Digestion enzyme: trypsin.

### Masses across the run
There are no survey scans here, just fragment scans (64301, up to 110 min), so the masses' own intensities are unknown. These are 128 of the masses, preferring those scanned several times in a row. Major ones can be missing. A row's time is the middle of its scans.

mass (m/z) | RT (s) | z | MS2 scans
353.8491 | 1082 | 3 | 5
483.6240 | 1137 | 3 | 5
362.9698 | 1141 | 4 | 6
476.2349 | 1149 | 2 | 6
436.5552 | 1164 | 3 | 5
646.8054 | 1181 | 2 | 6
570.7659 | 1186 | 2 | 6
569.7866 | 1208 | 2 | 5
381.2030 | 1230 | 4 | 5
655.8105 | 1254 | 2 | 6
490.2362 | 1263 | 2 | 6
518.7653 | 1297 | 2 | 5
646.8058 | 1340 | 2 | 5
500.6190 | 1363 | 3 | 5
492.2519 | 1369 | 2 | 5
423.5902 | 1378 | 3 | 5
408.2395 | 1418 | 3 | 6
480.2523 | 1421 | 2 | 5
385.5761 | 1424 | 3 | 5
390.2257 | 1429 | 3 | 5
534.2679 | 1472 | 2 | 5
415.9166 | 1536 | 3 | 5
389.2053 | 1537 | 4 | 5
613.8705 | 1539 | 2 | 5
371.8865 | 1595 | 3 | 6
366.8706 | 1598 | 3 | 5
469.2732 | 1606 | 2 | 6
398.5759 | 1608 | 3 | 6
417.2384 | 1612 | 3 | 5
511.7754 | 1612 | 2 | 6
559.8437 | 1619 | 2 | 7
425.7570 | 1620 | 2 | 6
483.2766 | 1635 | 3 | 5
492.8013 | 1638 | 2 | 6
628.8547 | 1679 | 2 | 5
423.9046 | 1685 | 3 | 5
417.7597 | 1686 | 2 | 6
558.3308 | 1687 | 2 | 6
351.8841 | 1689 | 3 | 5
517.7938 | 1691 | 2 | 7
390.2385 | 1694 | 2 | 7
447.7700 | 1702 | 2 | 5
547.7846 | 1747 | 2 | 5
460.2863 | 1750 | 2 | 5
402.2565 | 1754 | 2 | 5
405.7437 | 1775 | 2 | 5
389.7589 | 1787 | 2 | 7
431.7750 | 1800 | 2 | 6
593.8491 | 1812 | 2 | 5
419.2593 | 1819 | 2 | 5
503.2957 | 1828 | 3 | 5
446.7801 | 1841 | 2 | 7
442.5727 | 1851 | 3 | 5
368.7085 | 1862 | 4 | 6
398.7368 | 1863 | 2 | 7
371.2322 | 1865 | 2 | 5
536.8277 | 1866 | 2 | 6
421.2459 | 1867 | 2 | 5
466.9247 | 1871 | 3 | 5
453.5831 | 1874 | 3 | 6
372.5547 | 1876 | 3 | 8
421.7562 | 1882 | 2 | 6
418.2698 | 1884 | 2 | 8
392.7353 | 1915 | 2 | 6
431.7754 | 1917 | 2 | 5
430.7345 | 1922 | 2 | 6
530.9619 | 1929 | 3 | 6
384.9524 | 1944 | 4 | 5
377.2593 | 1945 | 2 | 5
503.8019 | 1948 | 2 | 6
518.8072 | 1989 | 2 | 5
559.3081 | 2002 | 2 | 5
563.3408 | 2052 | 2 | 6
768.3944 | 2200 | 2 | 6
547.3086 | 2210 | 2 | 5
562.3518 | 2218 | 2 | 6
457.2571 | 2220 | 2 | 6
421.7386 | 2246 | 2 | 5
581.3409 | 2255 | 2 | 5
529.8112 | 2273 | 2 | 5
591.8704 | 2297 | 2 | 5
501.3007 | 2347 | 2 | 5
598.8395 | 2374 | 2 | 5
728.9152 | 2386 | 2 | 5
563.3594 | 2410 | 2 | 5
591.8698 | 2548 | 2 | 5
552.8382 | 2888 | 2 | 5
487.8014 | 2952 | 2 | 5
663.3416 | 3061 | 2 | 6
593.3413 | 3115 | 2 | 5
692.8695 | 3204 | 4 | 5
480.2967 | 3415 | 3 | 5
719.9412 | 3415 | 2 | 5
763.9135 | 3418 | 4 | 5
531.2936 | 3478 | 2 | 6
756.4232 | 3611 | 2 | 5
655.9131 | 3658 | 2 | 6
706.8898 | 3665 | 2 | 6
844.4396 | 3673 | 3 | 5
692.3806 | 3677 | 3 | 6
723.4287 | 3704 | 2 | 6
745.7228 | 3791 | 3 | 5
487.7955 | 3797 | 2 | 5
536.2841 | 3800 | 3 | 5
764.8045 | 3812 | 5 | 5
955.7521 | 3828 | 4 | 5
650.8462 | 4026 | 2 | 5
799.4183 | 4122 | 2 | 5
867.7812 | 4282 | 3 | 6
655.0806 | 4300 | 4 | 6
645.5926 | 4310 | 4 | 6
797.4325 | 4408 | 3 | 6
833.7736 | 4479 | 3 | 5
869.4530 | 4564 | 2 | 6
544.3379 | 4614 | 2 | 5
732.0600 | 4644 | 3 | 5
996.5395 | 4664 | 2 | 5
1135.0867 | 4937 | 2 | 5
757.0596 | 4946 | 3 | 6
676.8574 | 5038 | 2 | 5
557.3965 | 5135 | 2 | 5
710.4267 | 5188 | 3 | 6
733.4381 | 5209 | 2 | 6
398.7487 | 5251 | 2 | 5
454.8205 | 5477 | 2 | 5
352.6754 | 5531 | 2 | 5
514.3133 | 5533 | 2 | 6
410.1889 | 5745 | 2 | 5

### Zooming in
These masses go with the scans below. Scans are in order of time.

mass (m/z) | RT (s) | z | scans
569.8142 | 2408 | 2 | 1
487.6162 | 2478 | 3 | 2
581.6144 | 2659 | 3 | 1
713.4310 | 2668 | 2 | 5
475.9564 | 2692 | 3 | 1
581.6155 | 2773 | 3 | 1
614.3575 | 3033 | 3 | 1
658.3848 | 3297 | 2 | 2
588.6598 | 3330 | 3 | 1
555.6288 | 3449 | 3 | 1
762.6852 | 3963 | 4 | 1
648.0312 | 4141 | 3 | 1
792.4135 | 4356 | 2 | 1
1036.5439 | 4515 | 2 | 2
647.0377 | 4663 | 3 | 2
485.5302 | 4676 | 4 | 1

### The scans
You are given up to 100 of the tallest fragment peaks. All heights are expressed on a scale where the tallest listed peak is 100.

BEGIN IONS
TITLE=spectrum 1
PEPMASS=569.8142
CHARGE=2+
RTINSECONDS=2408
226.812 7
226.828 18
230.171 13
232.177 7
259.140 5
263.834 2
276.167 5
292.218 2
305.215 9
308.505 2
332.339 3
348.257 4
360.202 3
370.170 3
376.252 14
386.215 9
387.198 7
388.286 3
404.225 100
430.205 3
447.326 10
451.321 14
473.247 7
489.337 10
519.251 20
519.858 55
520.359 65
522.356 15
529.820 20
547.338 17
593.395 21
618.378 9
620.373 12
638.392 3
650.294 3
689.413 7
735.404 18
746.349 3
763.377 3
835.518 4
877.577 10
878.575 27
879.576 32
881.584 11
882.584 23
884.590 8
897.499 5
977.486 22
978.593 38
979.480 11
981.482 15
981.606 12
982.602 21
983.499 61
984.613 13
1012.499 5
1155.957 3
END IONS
Peak annotations: 276.167: y2, 404.225: y3, 519.251: y4, 650.294: y5, 763.377: y6, 376.252: b1, 489.337: b2, 620.373: b3, 735.404: b4, 259.140: y2-17, 386.215: y3-18, 387.198: y3-17, 746.349: y6-17, 348.257: a1, 305.215: tag ion
Proposed sequence: (+304.21)-AIMN(+0.98)QTR, 0.99

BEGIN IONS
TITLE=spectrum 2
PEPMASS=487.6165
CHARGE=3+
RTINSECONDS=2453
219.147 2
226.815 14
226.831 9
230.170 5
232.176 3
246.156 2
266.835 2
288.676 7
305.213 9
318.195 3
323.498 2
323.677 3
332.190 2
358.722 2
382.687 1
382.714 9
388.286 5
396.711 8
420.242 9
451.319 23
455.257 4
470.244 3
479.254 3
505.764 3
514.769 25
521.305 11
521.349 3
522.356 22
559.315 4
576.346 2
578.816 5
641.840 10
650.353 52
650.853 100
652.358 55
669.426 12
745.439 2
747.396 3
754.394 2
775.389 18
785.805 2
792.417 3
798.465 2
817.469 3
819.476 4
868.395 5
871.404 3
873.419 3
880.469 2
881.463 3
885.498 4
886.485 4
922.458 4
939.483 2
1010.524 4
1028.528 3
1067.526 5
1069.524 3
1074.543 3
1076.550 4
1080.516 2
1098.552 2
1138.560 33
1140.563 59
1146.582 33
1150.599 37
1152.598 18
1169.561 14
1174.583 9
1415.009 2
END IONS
Peak annotations: 451.319: y1, 522.356: y2, 669.426: y3, 798.465: y4, 885.498: y5, 521.305: y6^2, 420.242: b1, 576.346: b2, 288.676: b2^2, 332.190: b3^2, 792.417: b4, 396.711: b4^2, 939.483: b5, 470.244: b5^2, 1010.524: b6, 505.764: b6^2, 559.315: b2-17, 323.677: b3-17^2, 775.389: b4-17, 922.458: b5-17, 305.213: tag ion
Proposed sequence: (+304.21)-DRSEFAK(+304.21), 0.99

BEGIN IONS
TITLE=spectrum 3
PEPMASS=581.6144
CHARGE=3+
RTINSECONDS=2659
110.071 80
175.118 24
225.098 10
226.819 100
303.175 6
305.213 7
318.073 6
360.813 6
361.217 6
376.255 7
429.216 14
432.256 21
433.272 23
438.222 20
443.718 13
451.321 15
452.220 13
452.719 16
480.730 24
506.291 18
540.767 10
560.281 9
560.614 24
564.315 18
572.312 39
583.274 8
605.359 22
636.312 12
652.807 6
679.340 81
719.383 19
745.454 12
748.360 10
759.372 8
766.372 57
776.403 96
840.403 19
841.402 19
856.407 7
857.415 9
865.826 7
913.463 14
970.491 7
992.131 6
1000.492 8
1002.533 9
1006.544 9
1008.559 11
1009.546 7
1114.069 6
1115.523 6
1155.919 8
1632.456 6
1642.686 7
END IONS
Peak annotations: 175.118: y1, 361.217: y3, 432.256: y4, 636.312: y6, 840.403: y8, 376.255: b1, 433.272: b2, 564.315: b3, 679.340: b4, 766.372: b5, 452.220: b6^2, 480.730: b7^2, 572.312: y6-64, 719.383: y7-64, 776.403: y8-64, 913.463: y9-64, 1000.492: y10-64, 1115.523: y11-64, 748.360: b5-18, 560.281: prec-64^3, 110.071: Imm-H, 305.213: tag ion, 841.402: y8 M+1
Proposed sequence: (+304.21)-AGMDSHGFGM(+15.99)ASVR, 0.99

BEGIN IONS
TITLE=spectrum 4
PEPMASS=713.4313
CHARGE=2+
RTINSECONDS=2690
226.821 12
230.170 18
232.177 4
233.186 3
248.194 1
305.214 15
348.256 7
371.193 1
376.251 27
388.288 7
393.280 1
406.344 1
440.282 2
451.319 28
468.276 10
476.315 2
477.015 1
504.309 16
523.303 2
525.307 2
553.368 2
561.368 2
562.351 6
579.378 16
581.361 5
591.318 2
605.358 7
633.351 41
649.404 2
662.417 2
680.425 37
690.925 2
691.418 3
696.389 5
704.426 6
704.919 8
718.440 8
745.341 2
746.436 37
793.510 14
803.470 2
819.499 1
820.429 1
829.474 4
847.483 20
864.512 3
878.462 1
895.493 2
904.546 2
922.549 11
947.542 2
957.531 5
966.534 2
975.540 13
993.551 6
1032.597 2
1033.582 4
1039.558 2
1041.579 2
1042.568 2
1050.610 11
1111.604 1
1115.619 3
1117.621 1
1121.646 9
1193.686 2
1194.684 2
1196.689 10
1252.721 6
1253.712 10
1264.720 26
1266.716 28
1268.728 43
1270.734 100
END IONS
Peak annotations: 451.319: y1, 579.378: y2, 680.425: y3, 793.510: y4, 922.549: y5, 1050.610: y6, 376.251: b1, 504.309: b2, 633.351: b3, 746.436: b4, 847.483: b5, 975.540: b6, 561.368: y2-18, 562.351: y2-17, 662.417: y3-18, 904.546: y5-18, 1032.597: y6-18, 1033.582: y6-17, 829.474: b5-18, 957.531: b6-18, 348.256: a1, 476.315: a2, 605.358: a3, 718.440: a4, 947.542: a6, 704.426: prec-18^2, 704.919: prec-17^2, 371.193: int QEI, 305.214: tag ion
Proposed sequence: (+304.21)-AQEITQK(+304.21), 0.99

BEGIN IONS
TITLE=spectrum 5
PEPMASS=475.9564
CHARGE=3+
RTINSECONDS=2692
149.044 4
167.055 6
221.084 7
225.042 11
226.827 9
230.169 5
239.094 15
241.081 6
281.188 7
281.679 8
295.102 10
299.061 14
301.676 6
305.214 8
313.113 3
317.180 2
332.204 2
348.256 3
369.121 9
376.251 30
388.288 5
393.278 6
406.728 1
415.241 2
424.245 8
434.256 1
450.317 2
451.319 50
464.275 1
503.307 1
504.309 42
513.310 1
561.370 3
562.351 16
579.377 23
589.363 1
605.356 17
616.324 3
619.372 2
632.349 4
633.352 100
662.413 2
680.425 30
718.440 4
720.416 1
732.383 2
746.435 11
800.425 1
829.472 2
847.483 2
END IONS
The same neutral mass as scan 4, at another charge and at about the same time. The peaks in common include scan 4's b1, b2, b3, b4, b5, y1, y2 and y3.
Peak annotations: 451.319: y1, 579.377: y2, 680.425: y3, 376.251: b1, 504.309: b2, 633.352: b3, 746.435: b4, 847.483: b5, 561.370: y2-18, 562.351: y2-17, 281.679: y2-17^2, 662.413: y3-18, 332.204: y3-17^2, 616.324: b3-17, 829.472: b5-18, 348.256: a1, 605.356: a3, 718.440: a4, 305.214: tag ion
Proposed sequence: (+304.21)-AQEITQK(+304.21), 0.99

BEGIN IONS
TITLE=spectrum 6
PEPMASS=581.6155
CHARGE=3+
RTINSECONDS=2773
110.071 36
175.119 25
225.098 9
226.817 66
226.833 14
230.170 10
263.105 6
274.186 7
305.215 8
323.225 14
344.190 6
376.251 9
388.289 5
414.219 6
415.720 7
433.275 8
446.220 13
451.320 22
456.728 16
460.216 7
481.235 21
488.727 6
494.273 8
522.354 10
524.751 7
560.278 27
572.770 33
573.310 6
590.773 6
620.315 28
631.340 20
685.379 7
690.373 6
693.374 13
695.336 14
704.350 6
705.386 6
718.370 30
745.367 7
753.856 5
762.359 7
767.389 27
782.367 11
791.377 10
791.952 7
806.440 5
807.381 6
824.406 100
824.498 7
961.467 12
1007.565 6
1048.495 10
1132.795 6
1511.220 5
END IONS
The same precursor as scan 3, but 2 min later. A modification may sit on another residue here, which would move the fragments between the two sites. Recurring here: that scan's b1, b2 and y1.
Peak annotations: 175.119: y1, 274.186: y2, 620.315: y6, 767.389: y7, 824.406: y8, 961.467: y9, 481.235: y9^2, 1048.495: y10, 524.751: y10^2, 376.251: b1, 433.275: b2, 695.336: b4, 782.367: b5, 460.216: b6^2, 488.727: b7^2, 590.773: b9^2, 344.190: y3-17, 807.381: y8-17, 631.340: b4-64, 718.370: b5-64, 560.278: prec-64^3, 225.098: int SH, 110.071: Imm-H, 305.215: tag ion
Proposed sequence: (+304.21)-AGM(+15.99)DSHGFGMASVR, 0.99

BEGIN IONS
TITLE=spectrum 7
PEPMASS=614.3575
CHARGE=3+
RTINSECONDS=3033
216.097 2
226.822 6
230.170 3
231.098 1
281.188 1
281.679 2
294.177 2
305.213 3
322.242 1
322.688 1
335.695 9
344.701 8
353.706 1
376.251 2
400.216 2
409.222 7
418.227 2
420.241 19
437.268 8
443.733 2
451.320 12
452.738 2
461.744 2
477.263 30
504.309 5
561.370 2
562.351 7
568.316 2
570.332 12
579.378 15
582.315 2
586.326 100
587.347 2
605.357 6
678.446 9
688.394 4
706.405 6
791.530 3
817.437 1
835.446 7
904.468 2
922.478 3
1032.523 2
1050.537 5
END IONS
Peak annotations: 451.320: y1, 579.378: y2, 678.446: y3, 791.530: y4, 376.251: b1, 504.309: b2, 605.357: b3, 706.405: b4, 835.446: b5, 922.478: b6, 1050.537: b7, 561.370: y2-18, 562.351: y2-17, 281.679: y2-17^2, 587.347: b3-18, 688.394: b4-18, 817.437: b5-18, 904.468: b6-18, 1032.523: b7-18, 305.213: tag ion
Proposed sequence: (+304.21)-AQTTESQLVQK(+304.21), 0.99

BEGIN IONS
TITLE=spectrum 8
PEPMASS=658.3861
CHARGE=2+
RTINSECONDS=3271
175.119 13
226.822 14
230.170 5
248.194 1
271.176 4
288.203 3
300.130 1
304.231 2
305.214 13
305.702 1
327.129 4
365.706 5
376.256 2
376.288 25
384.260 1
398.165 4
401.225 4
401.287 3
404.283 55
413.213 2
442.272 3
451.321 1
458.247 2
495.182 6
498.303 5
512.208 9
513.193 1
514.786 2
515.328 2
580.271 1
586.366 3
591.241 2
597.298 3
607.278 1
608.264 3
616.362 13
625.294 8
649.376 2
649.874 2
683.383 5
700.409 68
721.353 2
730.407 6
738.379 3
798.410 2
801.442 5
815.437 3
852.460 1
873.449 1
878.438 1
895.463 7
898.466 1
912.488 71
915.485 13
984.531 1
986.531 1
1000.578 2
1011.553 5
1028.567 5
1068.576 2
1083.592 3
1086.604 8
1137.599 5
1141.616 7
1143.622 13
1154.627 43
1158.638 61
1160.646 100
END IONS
Peak annotations: 175.119: y1, 288.203: y2, 401.287: y3, 515.328: y4, 586.366: y5, 700.409: y6, 815.437: y7, 912.488: y8, 404.283: b1, 616.362: b3, 730.407: b4, 801.442: b5, 915.485: b6, 1028.567: b7, 271.176: y2-17, 384.260: y3-17, 498.303: y4-17, 683.383: y6-17, 798.410: y7-17, 895.463: y8-17, 898.466: b6-17, 376.288: a1, 1000.578: a7, 649.376: prec-18^2, 649.874: prec-17^2, 300.130: int NAN, 327.129: int PDN, 398.165: int PDNA, 413.213: int NANI, 512.208: int PDNAN, 625.294: int PDNANI, 305.214: tag ion
Proposed sequence: (+304.21)-VPDNANIIR, 0.99

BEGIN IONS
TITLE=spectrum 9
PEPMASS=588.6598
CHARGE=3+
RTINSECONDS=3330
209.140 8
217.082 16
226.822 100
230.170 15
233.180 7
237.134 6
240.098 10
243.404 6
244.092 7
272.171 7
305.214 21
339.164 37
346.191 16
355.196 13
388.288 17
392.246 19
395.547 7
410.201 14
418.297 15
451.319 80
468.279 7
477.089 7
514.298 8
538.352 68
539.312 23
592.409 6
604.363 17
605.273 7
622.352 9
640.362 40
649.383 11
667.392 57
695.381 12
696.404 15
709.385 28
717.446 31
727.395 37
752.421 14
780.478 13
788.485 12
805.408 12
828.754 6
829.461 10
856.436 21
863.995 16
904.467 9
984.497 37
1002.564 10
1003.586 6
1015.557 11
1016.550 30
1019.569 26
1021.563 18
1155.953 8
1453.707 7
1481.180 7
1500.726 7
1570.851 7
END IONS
Peak annotations: 451.319: y1, 538.352: y2, 667.392: y3, 780.478: y4, 392.246: b1, 539.312: b2, 640.362: b3, 727.395: b4, 856.436: b5, 984.497: b6, 649.383: y3-18, 1019.569: y6-18, 622.352: b3-18, 709.385: b4-18, 217.082: int SE, 305.214: tag ion
Proposed sequence: (+304.21)-SFTSEQIESK(+304.21), 0.99

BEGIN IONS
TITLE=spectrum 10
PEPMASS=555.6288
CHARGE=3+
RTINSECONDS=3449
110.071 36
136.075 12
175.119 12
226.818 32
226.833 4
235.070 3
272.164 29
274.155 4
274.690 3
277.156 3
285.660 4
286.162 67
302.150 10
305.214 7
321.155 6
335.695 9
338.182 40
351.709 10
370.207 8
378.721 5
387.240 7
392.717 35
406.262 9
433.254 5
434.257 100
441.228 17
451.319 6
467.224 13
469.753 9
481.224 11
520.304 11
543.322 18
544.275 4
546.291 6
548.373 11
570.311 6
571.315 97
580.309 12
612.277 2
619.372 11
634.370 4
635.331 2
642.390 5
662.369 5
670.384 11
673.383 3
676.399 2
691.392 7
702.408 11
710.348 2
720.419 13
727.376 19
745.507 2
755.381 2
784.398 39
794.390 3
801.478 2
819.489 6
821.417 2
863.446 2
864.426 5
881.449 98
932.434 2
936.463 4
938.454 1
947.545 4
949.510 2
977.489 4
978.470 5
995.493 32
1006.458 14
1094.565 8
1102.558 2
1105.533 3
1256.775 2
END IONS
Peak annotations: 175.119: y1, 338.182: y2, 467.224: y3, 580.309: y4, 727.376: y5, 784.398: y6, 881.449: y7, 441.228: y7^2, 995.493: y8, 1094.565: y9, 434.257: b1, 571.315: b2, 286.162: b2^2, 670.384: b3, 335.695: b3^2, 392.717: b4^2, 469.753: b6^2, 321.155: y2-17, 710.348: y5-17, 863.446: y7-18, 864.426: y7-17, 977.489: y8-18, 978.470: y8-17, 277.156: b2-18^2, 406.262: a1, 543.322: a2, 642.390: a3, 302.150: int PGF, 544.275: int PGFLE, 110.071: Imm-H, 136.075: Imm-Y, 305.214: tag ion
Proposed sequence: (+304.21)-EHVNPGFLEYR, 0.99

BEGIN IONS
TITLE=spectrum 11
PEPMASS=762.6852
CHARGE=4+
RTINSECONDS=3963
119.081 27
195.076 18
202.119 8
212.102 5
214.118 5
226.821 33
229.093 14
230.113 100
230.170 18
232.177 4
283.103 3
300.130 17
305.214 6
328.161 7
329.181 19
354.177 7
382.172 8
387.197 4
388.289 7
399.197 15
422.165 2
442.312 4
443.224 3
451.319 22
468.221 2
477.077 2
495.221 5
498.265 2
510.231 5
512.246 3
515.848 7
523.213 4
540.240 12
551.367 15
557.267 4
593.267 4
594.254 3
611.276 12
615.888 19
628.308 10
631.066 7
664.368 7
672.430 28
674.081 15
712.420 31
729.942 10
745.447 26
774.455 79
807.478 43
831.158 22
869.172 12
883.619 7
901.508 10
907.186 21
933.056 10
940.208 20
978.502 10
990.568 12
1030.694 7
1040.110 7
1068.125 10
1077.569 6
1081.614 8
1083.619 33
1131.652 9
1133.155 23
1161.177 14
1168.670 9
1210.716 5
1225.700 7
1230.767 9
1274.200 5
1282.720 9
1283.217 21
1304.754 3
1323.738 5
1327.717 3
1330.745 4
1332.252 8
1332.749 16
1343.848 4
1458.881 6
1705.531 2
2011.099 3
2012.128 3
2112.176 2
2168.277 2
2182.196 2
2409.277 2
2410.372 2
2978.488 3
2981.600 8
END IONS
Peak annotations: 451.319: y1, 883.619: y2, 442.312: y2^2, 1030.694: y3, 515.848: y3^2, 551.367: y4^2, 1230.767: y5, 615.888: y5^2, 1343.848: y6, 672.430: y6^2, 1458.881: y7, 729.942: y7^2, 631.066: y8^3, 674.081: y9^3, 1068.125: y10^2, 712.420: y10^3, 745.447: y11^3, 1161.177: y12^2, 774.455: y12^3, 1210.716: y13^2, 807.478: y13^3, 831.158: y14^3, 869.172: y15^3, 907.186: y16^3, 940.208: y17^3, 230.113: b2, 329.181: b3, 443.224: b4, 557.267: b5, 628.308: b6, 212.102: b2-18, 540.240: b5-17, 611.276: b6-17, 202.119: a2, 214.118: int VN, 229.093: int NN, 300.130: int NNA, 328.161: int VNN, 399.197: int VNNA, 305.214: tag ion
Proposed sequence: TQVNNAVSVDEK(+304.21)DIEAFK(+304.21)K(+304.21), 0.99

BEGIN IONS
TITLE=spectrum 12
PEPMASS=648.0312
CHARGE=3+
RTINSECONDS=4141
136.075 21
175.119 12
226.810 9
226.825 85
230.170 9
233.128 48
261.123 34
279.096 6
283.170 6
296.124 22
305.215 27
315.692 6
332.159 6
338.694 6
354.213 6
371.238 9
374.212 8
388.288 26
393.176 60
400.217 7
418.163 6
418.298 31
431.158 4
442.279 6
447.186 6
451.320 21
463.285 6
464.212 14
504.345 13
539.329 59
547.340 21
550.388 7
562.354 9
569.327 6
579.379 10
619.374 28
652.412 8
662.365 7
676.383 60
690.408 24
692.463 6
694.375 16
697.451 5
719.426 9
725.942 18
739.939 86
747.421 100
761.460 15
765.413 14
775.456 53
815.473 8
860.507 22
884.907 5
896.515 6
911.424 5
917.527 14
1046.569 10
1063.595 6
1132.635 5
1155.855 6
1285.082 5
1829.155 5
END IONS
Peak annotations: 296.124: y2, 393.176: y3, 464.212: y4, 896.515: y5, 418.298: b1, 547.340: b2, 676.383: b3, 747.421: b4, 860.507: b5, 917.527: b6, 1046.569: b7, 739.939: b8^2, 775.456: b9^2, 279.096: y2-17, 447.186: y4-17, 815.473: b10-17^2, 719.426: a4, 233.128: int PY-28, 261.123: int PY, 332.159: int APY, 504.345: int K(+304.21)A, 562.354: int EK(+304.21), 619.374: int GEK(+304.21), 690.408: int GEK(+304.21)A, 136.075: Imm-Y, 305.215: tag ion
Proposed sequence: (+304.21)-IEEALGEK(+304.21)APYN, 0.99

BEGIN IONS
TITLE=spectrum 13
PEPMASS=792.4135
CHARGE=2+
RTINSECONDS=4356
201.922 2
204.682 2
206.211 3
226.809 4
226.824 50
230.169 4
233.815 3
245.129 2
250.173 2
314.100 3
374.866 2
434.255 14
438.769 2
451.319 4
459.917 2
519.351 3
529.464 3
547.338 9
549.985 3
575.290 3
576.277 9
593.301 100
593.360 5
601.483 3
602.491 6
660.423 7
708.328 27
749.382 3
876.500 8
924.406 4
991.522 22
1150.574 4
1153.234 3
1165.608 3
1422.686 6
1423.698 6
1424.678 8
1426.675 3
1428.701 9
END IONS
Peak annotations: 593.301: y5, 708.328: y6, 924.406: y8, 1150.574: y10, 434.255: b1, 547.338: b2, 660.423: b3, 876.500: b5, 991.522: b6, 575.290: y5-18, 576.277: y5-17, 245.129: int PF
Proposed sequence: (+304.21)-ELLTN(+0.98)DPFSSR, 0.98

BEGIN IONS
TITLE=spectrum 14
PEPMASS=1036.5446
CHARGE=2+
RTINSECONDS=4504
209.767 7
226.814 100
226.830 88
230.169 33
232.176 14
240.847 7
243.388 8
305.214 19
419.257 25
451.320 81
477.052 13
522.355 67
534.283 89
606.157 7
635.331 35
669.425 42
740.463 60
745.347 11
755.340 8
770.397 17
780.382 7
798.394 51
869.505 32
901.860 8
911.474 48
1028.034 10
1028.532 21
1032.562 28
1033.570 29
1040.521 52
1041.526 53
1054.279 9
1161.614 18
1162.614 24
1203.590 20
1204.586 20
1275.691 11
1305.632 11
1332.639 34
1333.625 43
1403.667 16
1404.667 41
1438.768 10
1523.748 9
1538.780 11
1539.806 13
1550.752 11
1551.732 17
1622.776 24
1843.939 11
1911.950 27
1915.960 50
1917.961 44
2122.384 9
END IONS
Peak annotations: 451.320: y1, 522.355: y2, 669.425: y3, 740.463: y4, 869.505: y5, 1032.562: y6, 1161.614: y7, 419.257: b1, 534.283: b2, 635.331: b3, 798.394: b4, 911.474: b5, 1040.521: b6, 1203.590: b7, 1332.639: b8, 1403.667: b9, 780.382: b4-18, 770.397: a4, 1028.034: prec-17^2, 305.214: tag ion, 1028.532: prec-17^2 M+1, 1033.570: y6 M+1, 1041.526: b6 M+1, 1162.614: y7 M+1, 1204.586: b7 M+1
Proposed sequence: (+304.21)-NDTYLEYEAFAK(+304.21), 0.99

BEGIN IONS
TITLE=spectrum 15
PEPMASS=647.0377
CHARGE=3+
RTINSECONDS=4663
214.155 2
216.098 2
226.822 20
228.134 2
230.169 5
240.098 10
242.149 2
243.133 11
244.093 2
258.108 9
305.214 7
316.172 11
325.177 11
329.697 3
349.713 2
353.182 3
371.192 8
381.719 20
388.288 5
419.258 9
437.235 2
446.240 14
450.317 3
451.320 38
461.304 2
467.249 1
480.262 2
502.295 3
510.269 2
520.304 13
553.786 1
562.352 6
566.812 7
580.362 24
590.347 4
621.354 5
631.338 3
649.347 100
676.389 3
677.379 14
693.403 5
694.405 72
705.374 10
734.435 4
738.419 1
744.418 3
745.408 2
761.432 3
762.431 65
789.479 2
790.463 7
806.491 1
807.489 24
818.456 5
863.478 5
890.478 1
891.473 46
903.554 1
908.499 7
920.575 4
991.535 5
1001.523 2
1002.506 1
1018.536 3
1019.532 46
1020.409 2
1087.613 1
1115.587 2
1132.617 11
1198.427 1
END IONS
Peak annotations: 451.320: y1, 580.362: y2, 694.405: y3, 807.489: y4, 920.575: y5, 419.258: b1, 520.304: b2, 649.347: b3, 762.431: b4, 891.473: b5, 1019.532: b6, 1132.617: b7, 562.352: y2-18, 676.389: y3-18, 677.379: y3-17, 789.479: y4-18, 790.463: y4-17, 903.554: y5-17, 502.295: b2-18, 631.338: b3-18, 744.418: b4-18, 745.408: b4-17, 1001.523: b6-18, 1002.506: b6-17, 1115.587: b7-17, 621.354: a3, 734.435: a4, 863.478: a5, 991.535: a6, 214.155: int QL-28, 216.098: int NE-28, 228.134: int IN, 240.098: int EQ-18, 242.149: int QL, 243.133: int EL, 244.093: int NE, 258.108: int EQ, 353.182: int LEQ-18, 371.192: int LEQ, 305.214: tag ion
Proposed sequence: (+304.21)-NTELEQLINEK(+304.21), 0.99

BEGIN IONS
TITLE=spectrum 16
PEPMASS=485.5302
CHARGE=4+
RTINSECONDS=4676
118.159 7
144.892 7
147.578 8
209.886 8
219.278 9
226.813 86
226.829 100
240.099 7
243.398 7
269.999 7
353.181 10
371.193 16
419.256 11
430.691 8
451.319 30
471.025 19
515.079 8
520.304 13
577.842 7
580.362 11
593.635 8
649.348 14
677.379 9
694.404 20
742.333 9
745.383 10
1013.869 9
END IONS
The same neutral mass as scan 15, in a different charge state and at about the same time. Recurring here: that scan's b1, b2, b3, y1, y2 and y3.
Peak annotations: 451.319: y1, 580.362: y2, 694.404: y3, 419.256: b1, 520.304: b2, 649.348: b3, 677.379: y3-17, 353.181: int LEQ-18, 371.193: int LEQ
Proposed sequence: (+304.21)-NTELEQLINEK(+304.21), 0.99

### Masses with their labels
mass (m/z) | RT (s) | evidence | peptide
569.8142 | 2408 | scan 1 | (+304.21)-AIMN(+0.98)QTR
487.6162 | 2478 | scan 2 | (+304.21)-DRSEFAK(+304.21)
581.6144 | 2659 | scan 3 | (+304.21)-AGMDSHGFGM(+15.99)ASVR
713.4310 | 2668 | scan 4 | (+304.21)-AQEITQK(+304.21)
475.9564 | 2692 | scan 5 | (+304.21)-AQEITQK(+304.21)
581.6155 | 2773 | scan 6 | (+304.21)-AGM(+15.99)DSHGFGMASVR
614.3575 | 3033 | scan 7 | (+304.21)-AQTTESQLVQK(+304.21)
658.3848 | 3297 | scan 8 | (+304.21)-VPDNANIIR
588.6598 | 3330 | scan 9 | (+304.21)-SFTSEQIESK(+304.21)
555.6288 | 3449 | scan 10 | (+304.21)-EHVNPGFLEYR
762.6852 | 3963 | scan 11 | TQVNNAVSVDEK(+304.21)DIEAFK(+304.21)K(+304.21)
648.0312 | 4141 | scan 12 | (+304.21)-IEEALGEK(+304.21)APYN
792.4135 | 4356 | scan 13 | (+304.21)-ELLTN(+0.98)DPFSSR
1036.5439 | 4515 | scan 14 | (+304.21)-NDTYLEYEAFAK(+304.21)
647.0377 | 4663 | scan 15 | (+304.21)-NTELEQLINEK(+304.21)
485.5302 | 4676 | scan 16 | (+304.21)-NTELEQLINEK(+304.21)